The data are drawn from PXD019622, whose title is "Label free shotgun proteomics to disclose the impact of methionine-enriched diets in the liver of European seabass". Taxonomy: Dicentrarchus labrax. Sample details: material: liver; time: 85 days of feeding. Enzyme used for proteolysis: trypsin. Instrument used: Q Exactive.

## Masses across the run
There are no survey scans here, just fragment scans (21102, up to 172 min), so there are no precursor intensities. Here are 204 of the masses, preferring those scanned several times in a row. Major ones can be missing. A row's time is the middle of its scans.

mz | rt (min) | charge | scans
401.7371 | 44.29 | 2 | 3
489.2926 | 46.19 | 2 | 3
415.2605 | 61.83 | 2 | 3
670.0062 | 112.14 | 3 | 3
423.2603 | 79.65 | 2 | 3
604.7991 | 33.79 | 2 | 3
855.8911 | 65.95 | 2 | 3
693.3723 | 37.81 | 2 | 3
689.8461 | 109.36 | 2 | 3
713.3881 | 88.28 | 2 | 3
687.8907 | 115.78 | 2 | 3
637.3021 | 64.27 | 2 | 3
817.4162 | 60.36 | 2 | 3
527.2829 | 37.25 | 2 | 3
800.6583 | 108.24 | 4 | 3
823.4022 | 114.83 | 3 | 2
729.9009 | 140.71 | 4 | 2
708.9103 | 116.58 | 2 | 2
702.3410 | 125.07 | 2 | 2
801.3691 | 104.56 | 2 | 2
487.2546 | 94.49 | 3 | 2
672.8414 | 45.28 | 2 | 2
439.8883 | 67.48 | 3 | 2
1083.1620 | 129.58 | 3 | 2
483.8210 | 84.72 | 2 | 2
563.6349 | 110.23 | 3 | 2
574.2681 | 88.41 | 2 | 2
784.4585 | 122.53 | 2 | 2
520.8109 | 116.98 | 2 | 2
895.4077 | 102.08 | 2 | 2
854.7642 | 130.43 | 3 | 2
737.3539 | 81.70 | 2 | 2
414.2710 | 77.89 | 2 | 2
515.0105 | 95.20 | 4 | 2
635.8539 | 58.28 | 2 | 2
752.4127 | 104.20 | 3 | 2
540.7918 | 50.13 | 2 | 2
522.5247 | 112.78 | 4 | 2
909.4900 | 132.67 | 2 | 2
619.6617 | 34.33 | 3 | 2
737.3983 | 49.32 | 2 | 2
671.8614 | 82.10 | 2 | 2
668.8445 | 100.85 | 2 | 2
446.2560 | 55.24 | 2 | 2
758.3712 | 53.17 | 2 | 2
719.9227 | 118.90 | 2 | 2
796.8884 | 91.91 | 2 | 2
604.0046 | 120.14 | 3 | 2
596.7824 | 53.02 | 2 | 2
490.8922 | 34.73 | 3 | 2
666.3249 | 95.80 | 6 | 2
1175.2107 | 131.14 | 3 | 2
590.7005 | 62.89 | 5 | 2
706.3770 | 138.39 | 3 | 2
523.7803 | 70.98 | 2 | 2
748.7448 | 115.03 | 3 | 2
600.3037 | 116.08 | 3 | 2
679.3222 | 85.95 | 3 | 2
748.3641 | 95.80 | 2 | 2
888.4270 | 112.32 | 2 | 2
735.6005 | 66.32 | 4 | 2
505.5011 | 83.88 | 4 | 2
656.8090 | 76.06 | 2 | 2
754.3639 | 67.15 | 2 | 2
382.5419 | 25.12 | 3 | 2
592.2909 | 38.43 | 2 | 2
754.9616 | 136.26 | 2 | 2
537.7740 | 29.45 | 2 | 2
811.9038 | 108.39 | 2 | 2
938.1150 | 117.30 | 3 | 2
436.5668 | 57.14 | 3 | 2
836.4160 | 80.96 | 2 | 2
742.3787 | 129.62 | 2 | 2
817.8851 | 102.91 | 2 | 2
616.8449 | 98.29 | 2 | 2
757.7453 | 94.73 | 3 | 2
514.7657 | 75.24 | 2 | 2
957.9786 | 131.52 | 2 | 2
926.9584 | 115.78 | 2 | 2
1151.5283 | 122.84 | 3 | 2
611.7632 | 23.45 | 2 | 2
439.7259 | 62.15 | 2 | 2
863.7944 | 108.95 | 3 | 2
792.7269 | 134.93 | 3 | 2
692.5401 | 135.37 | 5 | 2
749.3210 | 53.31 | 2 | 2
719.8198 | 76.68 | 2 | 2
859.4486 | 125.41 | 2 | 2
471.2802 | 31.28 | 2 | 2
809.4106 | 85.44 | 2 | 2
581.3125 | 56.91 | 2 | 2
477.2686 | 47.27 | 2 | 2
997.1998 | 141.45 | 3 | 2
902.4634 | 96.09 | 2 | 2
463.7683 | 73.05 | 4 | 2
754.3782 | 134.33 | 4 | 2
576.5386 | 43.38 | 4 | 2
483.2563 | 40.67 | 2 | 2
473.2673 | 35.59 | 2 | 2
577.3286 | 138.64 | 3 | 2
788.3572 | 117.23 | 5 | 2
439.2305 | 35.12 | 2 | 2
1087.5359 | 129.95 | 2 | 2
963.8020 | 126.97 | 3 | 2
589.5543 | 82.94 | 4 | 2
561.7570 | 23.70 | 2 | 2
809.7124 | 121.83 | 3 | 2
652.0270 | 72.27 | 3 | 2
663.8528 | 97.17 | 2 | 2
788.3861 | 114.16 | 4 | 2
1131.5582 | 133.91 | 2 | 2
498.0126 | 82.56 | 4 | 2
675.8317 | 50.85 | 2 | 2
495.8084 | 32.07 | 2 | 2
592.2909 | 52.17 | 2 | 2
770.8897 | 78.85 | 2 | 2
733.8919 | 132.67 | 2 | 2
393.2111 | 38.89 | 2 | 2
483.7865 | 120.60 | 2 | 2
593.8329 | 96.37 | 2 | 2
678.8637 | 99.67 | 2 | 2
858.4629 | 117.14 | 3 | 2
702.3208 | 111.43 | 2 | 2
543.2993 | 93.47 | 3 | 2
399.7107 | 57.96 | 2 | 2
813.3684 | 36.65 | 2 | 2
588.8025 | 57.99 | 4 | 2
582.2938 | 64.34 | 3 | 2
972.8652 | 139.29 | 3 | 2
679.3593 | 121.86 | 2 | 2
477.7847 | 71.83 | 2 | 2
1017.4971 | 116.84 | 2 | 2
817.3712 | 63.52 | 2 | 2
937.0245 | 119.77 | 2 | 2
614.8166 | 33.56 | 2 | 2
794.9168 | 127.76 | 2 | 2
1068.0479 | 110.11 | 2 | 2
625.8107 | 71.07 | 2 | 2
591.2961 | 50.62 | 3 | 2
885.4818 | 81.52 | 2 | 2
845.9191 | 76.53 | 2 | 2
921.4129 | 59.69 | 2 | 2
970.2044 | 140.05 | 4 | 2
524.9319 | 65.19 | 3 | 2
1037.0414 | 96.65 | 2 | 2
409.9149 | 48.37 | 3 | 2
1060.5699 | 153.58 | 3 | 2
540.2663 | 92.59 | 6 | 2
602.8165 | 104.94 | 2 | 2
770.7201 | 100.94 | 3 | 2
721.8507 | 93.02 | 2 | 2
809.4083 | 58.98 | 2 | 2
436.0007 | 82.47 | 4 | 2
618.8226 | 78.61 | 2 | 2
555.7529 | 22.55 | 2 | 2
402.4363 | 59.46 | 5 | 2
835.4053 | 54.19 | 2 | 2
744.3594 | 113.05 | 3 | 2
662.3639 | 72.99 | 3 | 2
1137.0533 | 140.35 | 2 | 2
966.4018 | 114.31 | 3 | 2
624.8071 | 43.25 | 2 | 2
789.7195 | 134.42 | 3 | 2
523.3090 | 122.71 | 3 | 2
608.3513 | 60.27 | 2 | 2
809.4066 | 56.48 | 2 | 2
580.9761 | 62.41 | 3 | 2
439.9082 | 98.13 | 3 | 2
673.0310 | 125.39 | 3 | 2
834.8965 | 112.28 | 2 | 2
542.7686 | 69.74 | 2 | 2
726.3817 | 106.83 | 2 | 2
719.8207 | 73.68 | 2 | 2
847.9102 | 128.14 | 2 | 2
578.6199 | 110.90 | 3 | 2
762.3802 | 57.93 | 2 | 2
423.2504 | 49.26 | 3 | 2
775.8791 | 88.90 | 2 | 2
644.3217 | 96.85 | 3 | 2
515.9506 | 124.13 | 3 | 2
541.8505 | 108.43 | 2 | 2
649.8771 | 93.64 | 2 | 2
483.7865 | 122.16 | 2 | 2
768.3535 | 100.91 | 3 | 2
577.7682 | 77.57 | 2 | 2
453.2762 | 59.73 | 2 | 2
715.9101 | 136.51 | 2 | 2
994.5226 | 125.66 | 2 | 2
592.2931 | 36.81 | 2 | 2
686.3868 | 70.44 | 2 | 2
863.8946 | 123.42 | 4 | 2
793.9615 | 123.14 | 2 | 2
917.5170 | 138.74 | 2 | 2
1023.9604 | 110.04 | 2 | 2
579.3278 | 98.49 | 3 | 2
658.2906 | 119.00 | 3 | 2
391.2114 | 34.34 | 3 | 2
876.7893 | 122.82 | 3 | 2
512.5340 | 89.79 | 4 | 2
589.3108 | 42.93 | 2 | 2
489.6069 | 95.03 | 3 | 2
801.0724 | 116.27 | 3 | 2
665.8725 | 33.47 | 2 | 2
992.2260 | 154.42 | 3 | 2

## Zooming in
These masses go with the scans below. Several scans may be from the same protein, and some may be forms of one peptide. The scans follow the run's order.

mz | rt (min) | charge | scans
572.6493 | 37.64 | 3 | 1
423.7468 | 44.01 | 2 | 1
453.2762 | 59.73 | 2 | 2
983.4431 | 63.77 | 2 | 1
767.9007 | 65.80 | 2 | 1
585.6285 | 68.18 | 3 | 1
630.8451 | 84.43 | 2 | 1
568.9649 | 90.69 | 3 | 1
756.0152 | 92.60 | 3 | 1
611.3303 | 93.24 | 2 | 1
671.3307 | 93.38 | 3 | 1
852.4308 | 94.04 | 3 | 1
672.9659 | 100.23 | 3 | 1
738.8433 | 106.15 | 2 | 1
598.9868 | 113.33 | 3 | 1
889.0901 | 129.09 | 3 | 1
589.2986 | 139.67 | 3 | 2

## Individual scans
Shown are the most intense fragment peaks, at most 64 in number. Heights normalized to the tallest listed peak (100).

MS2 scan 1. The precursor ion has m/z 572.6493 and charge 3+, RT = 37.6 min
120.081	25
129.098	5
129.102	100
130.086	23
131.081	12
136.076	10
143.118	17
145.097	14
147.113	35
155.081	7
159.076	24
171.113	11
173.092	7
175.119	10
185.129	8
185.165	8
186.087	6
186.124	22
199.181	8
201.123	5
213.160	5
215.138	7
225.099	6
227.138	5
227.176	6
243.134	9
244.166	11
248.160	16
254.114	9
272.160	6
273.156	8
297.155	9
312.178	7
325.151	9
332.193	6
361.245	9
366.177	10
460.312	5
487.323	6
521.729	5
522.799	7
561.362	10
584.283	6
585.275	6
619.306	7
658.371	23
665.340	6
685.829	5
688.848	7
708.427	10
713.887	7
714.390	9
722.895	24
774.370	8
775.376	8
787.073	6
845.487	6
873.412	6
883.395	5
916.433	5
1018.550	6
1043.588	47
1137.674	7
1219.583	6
Peptide call: TGIESGKPTHFTVLTK
Reliability: confident
Peak identities: 120.081 = F immonium, 129.102 = y1-H2O, 130.086 = y1-NH3, 131.081 = a2, 143.118 = internal-GI-CO, 147.113 = y1, 159.076 = b2, 171.113 = internal-GI, 185.165 = internal-VL-CO, 186.124 = internal-GK, 201.123 = internal-TV, 213.160 = internal-VL, 215.138 = internal-LT, 243.134 = internal-IE, 244.166 = a3, 248.160 = y2, 272.160 = b3, 273.156 = internal-SGK, 361.245 = y3, 460.312 = y4, 561.362 = y5, 584.283 = internal-PTHFT, 658.371 = y12++, 708.427 = y6, 713.887 = y13-H2O++, 714.390 = y13-H2O++ isotope, 722.895 = y13++, 845.487 = y7, 1043.588 = y9

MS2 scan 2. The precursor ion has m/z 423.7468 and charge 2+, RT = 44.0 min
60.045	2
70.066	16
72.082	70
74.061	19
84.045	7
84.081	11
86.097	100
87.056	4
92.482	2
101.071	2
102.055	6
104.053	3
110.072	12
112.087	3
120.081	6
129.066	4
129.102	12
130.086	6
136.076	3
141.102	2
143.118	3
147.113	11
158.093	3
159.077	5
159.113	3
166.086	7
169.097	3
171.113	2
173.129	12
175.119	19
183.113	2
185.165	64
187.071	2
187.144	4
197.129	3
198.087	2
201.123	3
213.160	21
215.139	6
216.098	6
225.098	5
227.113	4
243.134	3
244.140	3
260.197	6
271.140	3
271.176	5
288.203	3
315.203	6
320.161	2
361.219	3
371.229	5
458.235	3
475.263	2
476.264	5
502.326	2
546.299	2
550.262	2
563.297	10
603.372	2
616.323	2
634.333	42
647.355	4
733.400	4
Peptide call: LVASGMLR
Reliability: confident
Peak identities: 60.045 = S immonium, 72.082 = V immonium, 86.097 = L/I immonium, 104.053 = M immonium, 112.087 = R-NH3 immonium, 143.118 = internal-VA-CO, 158.093 = y1-NH3, 159.077 = internal-AS, 171.113 = internal-VA, 175.119 = y1, 185.165 = a2, 198.087 = internal-ASG-H2O, 213.160 = b2, 216.098 = internal-ASG, 271.176 = y2-NH3, 288.203 = y2, 371.229 = b4, 476.264 = y4, 563.297 = y5, 616.323 = y6-H2O, 634.333 = y6, 733.400 = y7

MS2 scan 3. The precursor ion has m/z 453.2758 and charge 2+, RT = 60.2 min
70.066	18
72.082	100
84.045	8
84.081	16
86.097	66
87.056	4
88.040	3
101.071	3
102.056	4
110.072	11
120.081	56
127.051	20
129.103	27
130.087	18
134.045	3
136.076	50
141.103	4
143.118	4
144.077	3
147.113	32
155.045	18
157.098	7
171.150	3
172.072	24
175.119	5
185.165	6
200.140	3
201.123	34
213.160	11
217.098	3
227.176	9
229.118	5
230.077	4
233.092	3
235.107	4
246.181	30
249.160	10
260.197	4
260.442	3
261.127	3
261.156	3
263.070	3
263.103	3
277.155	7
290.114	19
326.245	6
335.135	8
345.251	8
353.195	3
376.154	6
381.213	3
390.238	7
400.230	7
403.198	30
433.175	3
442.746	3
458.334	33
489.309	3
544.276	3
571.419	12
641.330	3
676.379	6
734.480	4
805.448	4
Peptide call: GNYILVVK
Reliability: confident
Peak identities: 72.082 = V immonium, 84.081 = K-NH3 immonium, 86.097 = L/I immonium, 87.056 = N immonium, 129.103 = y1-H2O, 130.087 = y1-NH3, 136.076 = Y immonium, 144.077 = a2, 147.113 = y1, 155.045 = b2-NH3, 172.072 = b2, 185.165 = internal-LV-CO, 213.160 = internal-LV, 227.176 = internal-IL, 246.181 = y2, 249.160 = internal-YI-CO, 277.155 = internal-YI, 326.245 = internal-ILV, 335.135 = b3, 345.251 = y3, 390.238 = internal-YIL, 458.334 = y4, 489.309 = internal-YILV, 544.276 = b5-NH3, 571.419 = y5, 734.480 = y6

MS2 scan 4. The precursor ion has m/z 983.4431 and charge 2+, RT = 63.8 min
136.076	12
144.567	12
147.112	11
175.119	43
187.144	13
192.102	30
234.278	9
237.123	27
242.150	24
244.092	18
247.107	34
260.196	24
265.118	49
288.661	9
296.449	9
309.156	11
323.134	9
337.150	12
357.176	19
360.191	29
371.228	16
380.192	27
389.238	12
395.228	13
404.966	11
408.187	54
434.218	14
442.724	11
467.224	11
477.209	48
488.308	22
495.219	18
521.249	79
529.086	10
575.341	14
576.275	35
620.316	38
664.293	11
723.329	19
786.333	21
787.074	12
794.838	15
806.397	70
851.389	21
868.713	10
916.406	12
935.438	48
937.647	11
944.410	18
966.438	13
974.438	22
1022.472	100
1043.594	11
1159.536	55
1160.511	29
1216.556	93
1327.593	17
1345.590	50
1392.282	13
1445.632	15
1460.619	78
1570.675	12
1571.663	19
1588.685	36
Peptide call: YTIQDEGHSEWVSC(cam)VR
Reliability: confident
Peak identities: 136.076 = Y immonium, 175.119 = y1, 237.123 = a2, 242.150 = internal-IQ, 244.092 = internal-QD, 247.107 = b2-H2O, 265.118 = b2, 357.176 = internal-IQD, 360.191 = b3-H2O, 434.218 = y3, 521.249 = y4, 620.316 = y5, 664.293 = y11-H2O++, 723.329 = b12++, 786.333 = y13-NH3++, 794.838 = y13++, 806.397 = y6, 851.389 = y14++, 935.438 = y7, 944.410 = b8, 974.438 = precursor-H2O++, 1022.472 = y8, 1159.536 = y9, 1216.556 = y10, 1327.593 = y11-H2O, 1345.590 = y11, 1445.632 = b12, 1460.619 = y12, 1570.675 = y13-H2O, 1571.663 = y13-NH3, 1588.685 = y13

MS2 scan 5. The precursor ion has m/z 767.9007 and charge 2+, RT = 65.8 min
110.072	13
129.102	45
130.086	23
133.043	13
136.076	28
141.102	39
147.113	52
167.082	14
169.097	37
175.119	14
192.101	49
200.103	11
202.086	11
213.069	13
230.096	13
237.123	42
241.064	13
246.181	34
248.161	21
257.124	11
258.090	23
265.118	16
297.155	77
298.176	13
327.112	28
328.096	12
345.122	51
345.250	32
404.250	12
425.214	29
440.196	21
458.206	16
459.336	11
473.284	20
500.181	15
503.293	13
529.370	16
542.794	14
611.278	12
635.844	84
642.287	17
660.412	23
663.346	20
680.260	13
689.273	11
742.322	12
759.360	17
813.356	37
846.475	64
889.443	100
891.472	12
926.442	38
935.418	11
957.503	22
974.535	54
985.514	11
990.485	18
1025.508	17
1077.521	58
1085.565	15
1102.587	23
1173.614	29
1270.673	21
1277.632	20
Peptide call: YTPAQQGEMAIVVK
Reliability: confident
Peak identities: 129.102 = y1-H2O, 130.086 = y1-NH3, 136.076 = Y immonium, 147.113 = y1, 237.123 = a2, 246.181 = y2, 265.118 = b2, 297.155 = internal-PAQ, 345.250 = y3, 425.214 = internal-PAQQ, 529.370 = y5, 542.794 = y10-H2O++, 611.278 = internal-PAQQGE, 635.844 = y12++, 660.412 = y6, 846.475 = y8, 957.503 = y9-NH3, 974.535 = y9, 1085.565 = y10-NH3, 1102.587 = y10, 1270.673 = y12

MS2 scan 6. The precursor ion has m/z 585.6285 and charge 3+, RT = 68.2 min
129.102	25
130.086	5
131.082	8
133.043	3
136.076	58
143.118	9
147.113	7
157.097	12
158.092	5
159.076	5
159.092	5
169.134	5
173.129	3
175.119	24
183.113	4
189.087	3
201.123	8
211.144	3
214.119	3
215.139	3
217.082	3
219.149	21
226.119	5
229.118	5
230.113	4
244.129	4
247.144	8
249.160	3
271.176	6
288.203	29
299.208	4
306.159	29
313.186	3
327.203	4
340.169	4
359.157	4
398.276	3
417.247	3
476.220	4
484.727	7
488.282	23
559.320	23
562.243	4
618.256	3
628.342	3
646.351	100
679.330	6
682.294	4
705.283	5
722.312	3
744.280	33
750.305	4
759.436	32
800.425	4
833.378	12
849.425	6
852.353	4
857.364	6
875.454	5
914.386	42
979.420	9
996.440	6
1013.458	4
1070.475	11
Peptide call: VFDKDGNGYISAAELR
Reliability: confident
Peak identities: 131.082 = internal-SA-CO, 136.076 = Y immonium, 158.092 = y1-NH3, 159.076 = internal-SA, 173.129 = internal-IS-CO, 175.119 = y1, 183.113 = internal-IS-H2O, 201.123 = internal-IS, 219.149 = a2, 230.113 = internal-SAA, 244.129 = internal-DK, 247.144 = b2, 271.176 = y2-NH3, 288.203 = y2, 359.157 = internal-DKD, 417.247 = y3, 488.282 = y4, 559.320 = y5, 628.342 = y6-H2O, 646.351 = y6, 759.436 = y7, 833.378 = b8, 979.420 = b9-NH3, 996.440 = b9
Likely co-fragmented peptide: VGVGIC(cam)YDMR (2+, m/z 585.27): 157.097 = b2, 306.159 = y2, 313.186 = b4, 744.280 = y5, 857.364 = y6, 914.386 = y7, 1013.458 = y8, 1070.475 = y9

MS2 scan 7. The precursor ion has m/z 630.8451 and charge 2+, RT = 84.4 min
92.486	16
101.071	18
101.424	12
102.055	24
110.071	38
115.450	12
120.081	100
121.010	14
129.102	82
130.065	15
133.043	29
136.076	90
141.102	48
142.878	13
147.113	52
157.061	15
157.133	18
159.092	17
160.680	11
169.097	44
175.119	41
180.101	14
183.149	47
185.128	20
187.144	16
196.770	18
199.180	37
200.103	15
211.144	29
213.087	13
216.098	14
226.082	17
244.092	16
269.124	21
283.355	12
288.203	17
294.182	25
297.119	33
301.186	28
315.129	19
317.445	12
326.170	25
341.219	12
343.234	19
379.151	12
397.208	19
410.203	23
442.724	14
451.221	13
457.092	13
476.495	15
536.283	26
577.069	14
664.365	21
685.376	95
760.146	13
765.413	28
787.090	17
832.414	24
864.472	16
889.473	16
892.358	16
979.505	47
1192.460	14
Peptide call: APLDVTFSSPVK
Reliability: confident
Peak identities: 120.081 = F immonium, 129.102 = y1-H2O, 141.102 = a2, 147.113 = y1, 169.097 = b2, 326.170 = internal-PLD, 343.234 = y3, 397.208 = b4, 664.365 = y6, 765.413 = y7, 979.505 = y9

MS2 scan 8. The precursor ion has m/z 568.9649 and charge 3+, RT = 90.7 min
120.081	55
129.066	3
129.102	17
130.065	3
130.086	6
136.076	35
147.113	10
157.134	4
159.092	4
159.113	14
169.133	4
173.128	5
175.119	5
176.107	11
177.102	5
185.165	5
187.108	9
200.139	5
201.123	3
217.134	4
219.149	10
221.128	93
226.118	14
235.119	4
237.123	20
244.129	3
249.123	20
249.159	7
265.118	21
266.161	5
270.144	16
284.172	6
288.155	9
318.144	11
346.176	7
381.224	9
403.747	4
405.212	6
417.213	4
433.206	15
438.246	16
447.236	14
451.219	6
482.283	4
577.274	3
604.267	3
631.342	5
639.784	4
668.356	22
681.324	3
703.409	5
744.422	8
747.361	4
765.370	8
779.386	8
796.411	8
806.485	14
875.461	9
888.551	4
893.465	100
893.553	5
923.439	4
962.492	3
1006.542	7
Peptide call: TFSVTYIPQVMGPHK
Reliability: confident
Peak identities: 120.081 = F immonium, 129.102 = y1-H2O, 130.086 = y1-NH3, 136.076 = Y immonium, 147.113 = y1, 159.113 = internal-SV-CO, 173.128 = internal-VT-CO, 187.108 = internal-SV, 201.123 = internal-VT, 221.128 = a2, 226.118 = internal-PQ, 235.119 = internal-PH, 237.123 = internal-TY-CO, 249.123 = b2, 265.118 = internal-TY, 266.161 = y2-H2O, 270.144 = internal-SVT-H2O, 284.172 = y2, 288.155 = internal-SVT, 318.144 = b3-H2O, 381.224 = y3, 417.213 = b4-H2O, 438.246 = y4, 447.236 = y8++, 451.219 = internal-SVTY, 668.356 = y6, 681.324 = b6-H2O, 779.386 = y7-NH3, 796.411 = y7, 893.465 = y8, 1006.542 = y9

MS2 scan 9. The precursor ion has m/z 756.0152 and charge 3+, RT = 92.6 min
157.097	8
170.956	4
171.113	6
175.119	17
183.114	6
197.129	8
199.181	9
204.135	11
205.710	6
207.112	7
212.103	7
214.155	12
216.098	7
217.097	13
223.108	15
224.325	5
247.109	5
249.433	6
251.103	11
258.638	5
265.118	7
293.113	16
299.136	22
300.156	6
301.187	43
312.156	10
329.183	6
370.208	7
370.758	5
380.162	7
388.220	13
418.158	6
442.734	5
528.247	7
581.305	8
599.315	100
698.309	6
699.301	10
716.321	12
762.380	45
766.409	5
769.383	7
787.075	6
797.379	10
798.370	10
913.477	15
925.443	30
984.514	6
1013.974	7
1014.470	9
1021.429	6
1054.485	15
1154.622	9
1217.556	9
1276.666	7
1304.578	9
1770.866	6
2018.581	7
Peptide call: QISSQDGVFSYEYYPNSPGK
Reliability: confident
Peak identities: 157.097 = internal-GV, 204.135 = y2, 212.103 = internal-PN, 214.155 = a2, 216.098 = internal-SQ, 223.108 = internal-SY-CO, 251.103 = internal-SY, 265.118 = internal-YE-CO, 293.113 = internal-YE, 299.136 = internal-PNS, 301.187 = y3, 312.156 = b3-NH3, 329.183 = b3, 370.208 = y4-H2O, 388.220 = y4, 418.158 = internal-SSQD, 581.305 = y6-H2O, 599.315 = y6, 698.309 = b7-H2O, 699.301 = b7-NH3, 716.321 = b7, 762.380 = y7, 797.379 = b8-H2O, 798.370 = b8-NH3, 925.443 = y8, 1054.485 = y9, 1217.556 = y10, 1304.578 = y11

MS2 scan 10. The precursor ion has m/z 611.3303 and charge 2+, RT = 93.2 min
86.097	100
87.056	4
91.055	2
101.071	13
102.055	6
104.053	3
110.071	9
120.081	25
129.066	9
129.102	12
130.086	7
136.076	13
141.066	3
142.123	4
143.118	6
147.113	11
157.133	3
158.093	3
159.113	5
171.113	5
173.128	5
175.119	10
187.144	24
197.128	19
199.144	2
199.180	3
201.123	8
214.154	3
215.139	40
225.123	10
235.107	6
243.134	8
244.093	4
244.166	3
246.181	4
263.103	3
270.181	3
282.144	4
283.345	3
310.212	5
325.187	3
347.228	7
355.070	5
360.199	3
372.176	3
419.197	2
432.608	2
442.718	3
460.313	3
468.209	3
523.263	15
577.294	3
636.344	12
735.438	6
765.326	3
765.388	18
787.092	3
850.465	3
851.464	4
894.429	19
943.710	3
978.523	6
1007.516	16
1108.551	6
Peptide call: ITIEELYNAR
Reliability: confident
Peak identities: 86.097 = L/I immonium, 87.056 = N immonium, 102.055 = E immonium, 136.076 = Y immonium, 158.093 = y1-NH3, 175.119 = y1, 187.144 = a2, 197.128 = b2-H2O, 215.139 = b2, 225.123 = internal-IE-H2O, 243.134 = internal-IE, 310.212 = b3-H2O, 360.199 = y3, 372.176 = internal-IEE, 523.263 = y4, 636.344 = y5, 765.388 = y6, 894.429 = y7, 1007.516 = y8

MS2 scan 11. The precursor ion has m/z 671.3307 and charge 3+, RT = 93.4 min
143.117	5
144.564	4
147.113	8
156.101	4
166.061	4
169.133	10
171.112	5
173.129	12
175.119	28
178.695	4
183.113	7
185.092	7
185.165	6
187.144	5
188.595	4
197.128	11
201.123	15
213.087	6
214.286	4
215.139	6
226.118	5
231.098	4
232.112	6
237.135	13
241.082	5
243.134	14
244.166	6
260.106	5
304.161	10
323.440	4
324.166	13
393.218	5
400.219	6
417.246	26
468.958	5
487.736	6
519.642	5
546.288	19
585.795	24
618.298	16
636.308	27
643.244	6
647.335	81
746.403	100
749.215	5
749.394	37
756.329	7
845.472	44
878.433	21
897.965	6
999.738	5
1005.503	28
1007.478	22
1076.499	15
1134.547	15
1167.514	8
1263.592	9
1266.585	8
Peptide call: VHSPSGALEEC(cam)VVTELER
Reliability: confident
Peak identities: 173.129 = internal-VT-CO, 175.119 = y1, 183.113 = internal-VT-H2O, 185.092 = internal-SP, 201.123 = internal-VT, 213.087 = internal-TE-H2O, 215.139 = internal-LE-CO, 231.098 = internal-TE, 232.112 = internal-C(cam)V-CO, 237.135 = b2, 243.134 = internal-LE, 260.106 = internal-C(cam)V, 304.161 = y2, 324.166 = b3, 400.219 = y3-NH3, 417.246 = y3, 546.288 = y4, 618.298 = b7-H2O, 636.308 = b7, 647.335 = y5, 746.403 = y6, 749.394 = b8, 845.472 = y7, 878.433 = b9, 1005.503 = y8, 1007.478 = b10, 1134.547 = y9, 1167.514 = b11, 1263.592 = y10, 1266.585 = b12

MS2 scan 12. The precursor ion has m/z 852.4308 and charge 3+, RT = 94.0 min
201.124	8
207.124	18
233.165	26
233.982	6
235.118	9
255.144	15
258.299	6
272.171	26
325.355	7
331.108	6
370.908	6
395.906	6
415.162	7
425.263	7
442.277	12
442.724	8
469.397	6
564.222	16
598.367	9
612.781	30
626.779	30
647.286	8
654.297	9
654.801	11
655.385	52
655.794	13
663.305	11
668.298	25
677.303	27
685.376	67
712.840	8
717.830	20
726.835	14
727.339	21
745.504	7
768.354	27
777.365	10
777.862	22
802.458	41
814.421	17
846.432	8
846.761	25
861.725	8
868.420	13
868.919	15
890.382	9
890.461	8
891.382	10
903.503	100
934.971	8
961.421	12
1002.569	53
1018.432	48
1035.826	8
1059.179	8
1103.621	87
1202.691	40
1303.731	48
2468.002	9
Peptide call: C(pyrocam)TYRPTQAGPHTVTVTFGGVGIPR
Reliability: likely
Peak identities: 201.124 = internal-TV, 207.124 = internal-PH-CO, 235.118 = internal-PH, 255.144 = y2-NH3, 272.171 = y2, 442.277 = y4, 564.222 = b4, 598.367 = y6, 626.779 = b11++, 655.385 = y7, 668.298 = b12-H2O++, 677.303 = b12++, 717.830 = b13-H2O++, 726.835 = b13++, 727.339 = b13++ isotope, 768.354 = b14-H2O++, 777.365 = b14++, 802.458 = y8, 846.432 = precursor-H2O+++, 846.761 = precursor-NH3+++, 868.420 = b16-H2O++, 868.919 = b16-H2O++ isotope, 890.382 = b7, 891.382 = b7 isotope, 903.503 = y9, 961.421 = b8, 1002.569 = y10, 1018.432 = b9, 1103.621 = y11, 1202.691 = y12, 1303.731 = y13

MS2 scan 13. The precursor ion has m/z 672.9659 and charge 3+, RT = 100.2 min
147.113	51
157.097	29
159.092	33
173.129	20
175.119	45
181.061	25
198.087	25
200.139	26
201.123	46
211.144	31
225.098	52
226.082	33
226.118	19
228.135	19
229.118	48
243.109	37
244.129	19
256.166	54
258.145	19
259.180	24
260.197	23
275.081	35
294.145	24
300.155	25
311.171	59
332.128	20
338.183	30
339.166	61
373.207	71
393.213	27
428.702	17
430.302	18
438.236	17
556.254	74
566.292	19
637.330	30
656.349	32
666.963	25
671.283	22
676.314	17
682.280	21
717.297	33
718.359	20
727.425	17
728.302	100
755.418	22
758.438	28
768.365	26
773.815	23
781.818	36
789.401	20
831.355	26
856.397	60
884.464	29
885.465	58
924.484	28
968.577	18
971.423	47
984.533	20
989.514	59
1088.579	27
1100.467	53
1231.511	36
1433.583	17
Peptide call: QNIVEAMMEDKGDSMYR
Reliability: confident
Peak identities: 175.119 = y1, 200.139 = internal-NI-CO, 201.123 = internal-VE-CO, 225.098 = b2-H2O, 226.082 = b2-NH3, 228.135 = internal-NI, 229.118 = internal-VE, 243.109 = b2, 244.129 = internal-DK, 300.155 = internal-VEA, 332.128 = internal-EAM, 338.183 = y2, 339.166 = b3-NH3, 428.702 = y7++, 438.236 = b4-NH3, 556.254 = y4, 566.292 = b5-H2O, 637.330 = b6-H2O, 666.963 = precursor-H2O+++, 671.283 = y5, 717.297 = y12++, 728.302 = y6, 768.365 = b7-H2O, 781.818 = y13++, 831.355 = y14++, 856.397 = y7, 971.423 = y8, 1100.467 = y9, 1231.511 = y10, 1433.583 = y12

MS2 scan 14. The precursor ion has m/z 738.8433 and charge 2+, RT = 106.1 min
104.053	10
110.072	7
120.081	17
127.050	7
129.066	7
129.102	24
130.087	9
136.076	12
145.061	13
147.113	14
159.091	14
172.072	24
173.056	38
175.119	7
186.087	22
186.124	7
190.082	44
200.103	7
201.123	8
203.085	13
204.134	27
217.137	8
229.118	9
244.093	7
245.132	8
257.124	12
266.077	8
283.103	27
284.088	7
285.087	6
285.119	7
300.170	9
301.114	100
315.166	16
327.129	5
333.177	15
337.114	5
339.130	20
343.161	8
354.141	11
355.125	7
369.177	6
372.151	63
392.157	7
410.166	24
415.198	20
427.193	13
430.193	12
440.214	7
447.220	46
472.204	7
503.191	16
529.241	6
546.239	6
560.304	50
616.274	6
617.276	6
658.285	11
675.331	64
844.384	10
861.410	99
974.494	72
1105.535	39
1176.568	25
Peptide call: DGQAMLWDLNEGK
Reliability: confident
Peak identities: 104.053 = M immonium, 129.102 = y1-H2O, 130.087 = y1-NH3, 145.061 = a2, 147.113 = y1, 159.091 = W immonium, 173.056 = b2, 186.087 = internal-GQ, 186.124 = y2-H2O, 200.103 = internal-QA, 201.123 = internal-DL-CO, 203.085 = internal-AM, 204.134 = y2, 217.137 = internal-ML-CO, 229.118 = internal-DL, 244.093 = internal-NE, 245.132 = internal-ML, 257.124 = internal-GQA, 283.103 = b3-H2O, 284.088 = b3-NH3, 300.170 = internal-LW, 301.114 = b3, 315.166 = y3-H2O, 333.177 = y3, 343.161 = internal-DLN, 354.141 = b4-H2O, 355.125 = b4-NH3, 372.151 = b4, 415.198 = internal-LWD, 430.193 = y4-NH3, 447.220 = y4, 472.204 = internal-DLNE, 503.191 = b5, 529.241 = internal-WDLN, 546.239 = internal-MLWD, 560.304 = y5, 616.274 = b6, 675.331 = y6, 844.384 = y7-NH3, 861.410 = y7, 974.494 = y8, 1105.535 = y9, 1176.568 = y10

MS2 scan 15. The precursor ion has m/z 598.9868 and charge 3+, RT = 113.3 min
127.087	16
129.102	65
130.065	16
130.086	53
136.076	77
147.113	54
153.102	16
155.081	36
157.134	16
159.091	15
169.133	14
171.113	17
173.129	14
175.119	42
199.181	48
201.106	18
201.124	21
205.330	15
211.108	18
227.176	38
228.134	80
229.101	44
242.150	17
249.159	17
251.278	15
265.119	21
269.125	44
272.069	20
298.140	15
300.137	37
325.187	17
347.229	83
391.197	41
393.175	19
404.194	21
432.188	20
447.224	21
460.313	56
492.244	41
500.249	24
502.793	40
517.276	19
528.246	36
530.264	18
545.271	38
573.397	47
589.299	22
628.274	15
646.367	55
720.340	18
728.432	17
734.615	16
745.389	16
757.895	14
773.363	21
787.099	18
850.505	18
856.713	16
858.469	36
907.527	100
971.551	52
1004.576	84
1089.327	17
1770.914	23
Peptide call: VQYTPMAPGNYLISIK
Reliability: confident
Peak identities: 127.087 = internal-PG-CO, 129.102 = y1-H2O, 130.086 = y1-NH3, 136.076 = Y immonium, 147.113 = y1, 155.081 = internal-PG, 173.129 = internal-IS-CO, 199.181 = internal-LI-CO, 201.106 = internal-PM-CO, 201.124 = internal-IS, 211.108 = b2-NH3, 227.176 = internal-LI, 228.134 = b2, 229.101 = internal-PM, 265.119 = internal-YT, 269.125 = internal-PGN, 300.137 = internal-PMA, 347.229 = y3, 391.197 = b3, 393.175 = internal-QYT, 432.188 = internal-PGNY, 460.313 = y4, 492.244 = b4, 502.793 = y9++, 545.271 = internal-PGNYL, 573.397 = y5, 589.299 = b5, 720.340 = b6, 773.363 = b7-H2O, 850.505 = y7, 907.527 = y8, 1004.576 = y9

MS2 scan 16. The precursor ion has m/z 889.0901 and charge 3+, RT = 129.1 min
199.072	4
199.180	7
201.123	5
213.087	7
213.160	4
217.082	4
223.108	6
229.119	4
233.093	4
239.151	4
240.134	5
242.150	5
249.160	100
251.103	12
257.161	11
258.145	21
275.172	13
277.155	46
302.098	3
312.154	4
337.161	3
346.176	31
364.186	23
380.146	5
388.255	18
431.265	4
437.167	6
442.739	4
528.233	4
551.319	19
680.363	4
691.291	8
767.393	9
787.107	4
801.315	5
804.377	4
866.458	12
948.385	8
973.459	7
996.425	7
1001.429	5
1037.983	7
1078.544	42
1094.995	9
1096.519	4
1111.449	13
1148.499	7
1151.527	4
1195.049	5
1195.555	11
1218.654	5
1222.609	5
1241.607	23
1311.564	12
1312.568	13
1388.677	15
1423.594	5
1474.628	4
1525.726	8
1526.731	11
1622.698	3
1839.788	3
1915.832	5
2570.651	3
Peptide call: no reliable match

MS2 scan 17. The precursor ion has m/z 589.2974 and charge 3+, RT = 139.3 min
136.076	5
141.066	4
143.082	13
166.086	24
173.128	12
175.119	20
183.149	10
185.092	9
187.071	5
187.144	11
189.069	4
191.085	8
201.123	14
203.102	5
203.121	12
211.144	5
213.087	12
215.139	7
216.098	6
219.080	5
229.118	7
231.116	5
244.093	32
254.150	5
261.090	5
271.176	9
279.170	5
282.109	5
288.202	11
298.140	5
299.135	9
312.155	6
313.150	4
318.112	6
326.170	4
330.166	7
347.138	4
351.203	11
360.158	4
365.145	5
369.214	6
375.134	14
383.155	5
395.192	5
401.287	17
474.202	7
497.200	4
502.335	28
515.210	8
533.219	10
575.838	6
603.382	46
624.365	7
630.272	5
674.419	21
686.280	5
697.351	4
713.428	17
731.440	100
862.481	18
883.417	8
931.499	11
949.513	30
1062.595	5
Peptide call: no peptide assigned

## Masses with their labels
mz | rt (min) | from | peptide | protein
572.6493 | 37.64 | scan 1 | TGIESGKPTHFTVLTK | flnbl
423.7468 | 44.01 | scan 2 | LVASGMLR | H10
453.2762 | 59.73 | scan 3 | GNYILVVK | flnbl
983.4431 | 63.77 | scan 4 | YTIQDEGHSEWVSC(cam)VR | rack1
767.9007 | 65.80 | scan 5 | YTPAQQGEMAIVVK | a variant or close relative of flnbl
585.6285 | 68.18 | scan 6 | VFDKDGNGYISAAELR | calm2a
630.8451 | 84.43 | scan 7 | APLDVTFSSPVK | flnbl
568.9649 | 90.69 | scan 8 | TFSVTYIPQVMGPHK | flnbl
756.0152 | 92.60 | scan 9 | QISSQDGVFSYEYYPNSPGK | flnbl
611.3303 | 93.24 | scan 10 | ITIEELYNAR | plecb
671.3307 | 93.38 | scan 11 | VHSPSGALEEC(cam)VVTELER | flnbl
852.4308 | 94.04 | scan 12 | C(pyrocam)TYRPTQAGPHTVTVTFGGVGIPR (uncertain) | flnbl, if the peptide is right
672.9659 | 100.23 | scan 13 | QNIVEAMMEDKGDSMYR | flnbl
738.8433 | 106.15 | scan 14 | DGQAMLWDLNEGK | rack1
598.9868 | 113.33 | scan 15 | VQYTPMAPGNYLISIK | flnbl
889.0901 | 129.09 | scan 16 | no label | -
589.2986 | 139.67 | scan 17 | no label | -

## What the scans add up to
- Scans 1, 3, 5, 7, 8, 9, 11, 13 and 15: 9 peptides of Filamin B (flnbl, A0A8C4ELE5) or of its close relatives. Scan 12 may belong here too.
- Scans 4 and 14: 2 peptides of Small ribosomal subunit protein RACK1 (rack1, A0A8P4K825). These scans cover residues 207-222 and 280-292 of its 384 residues.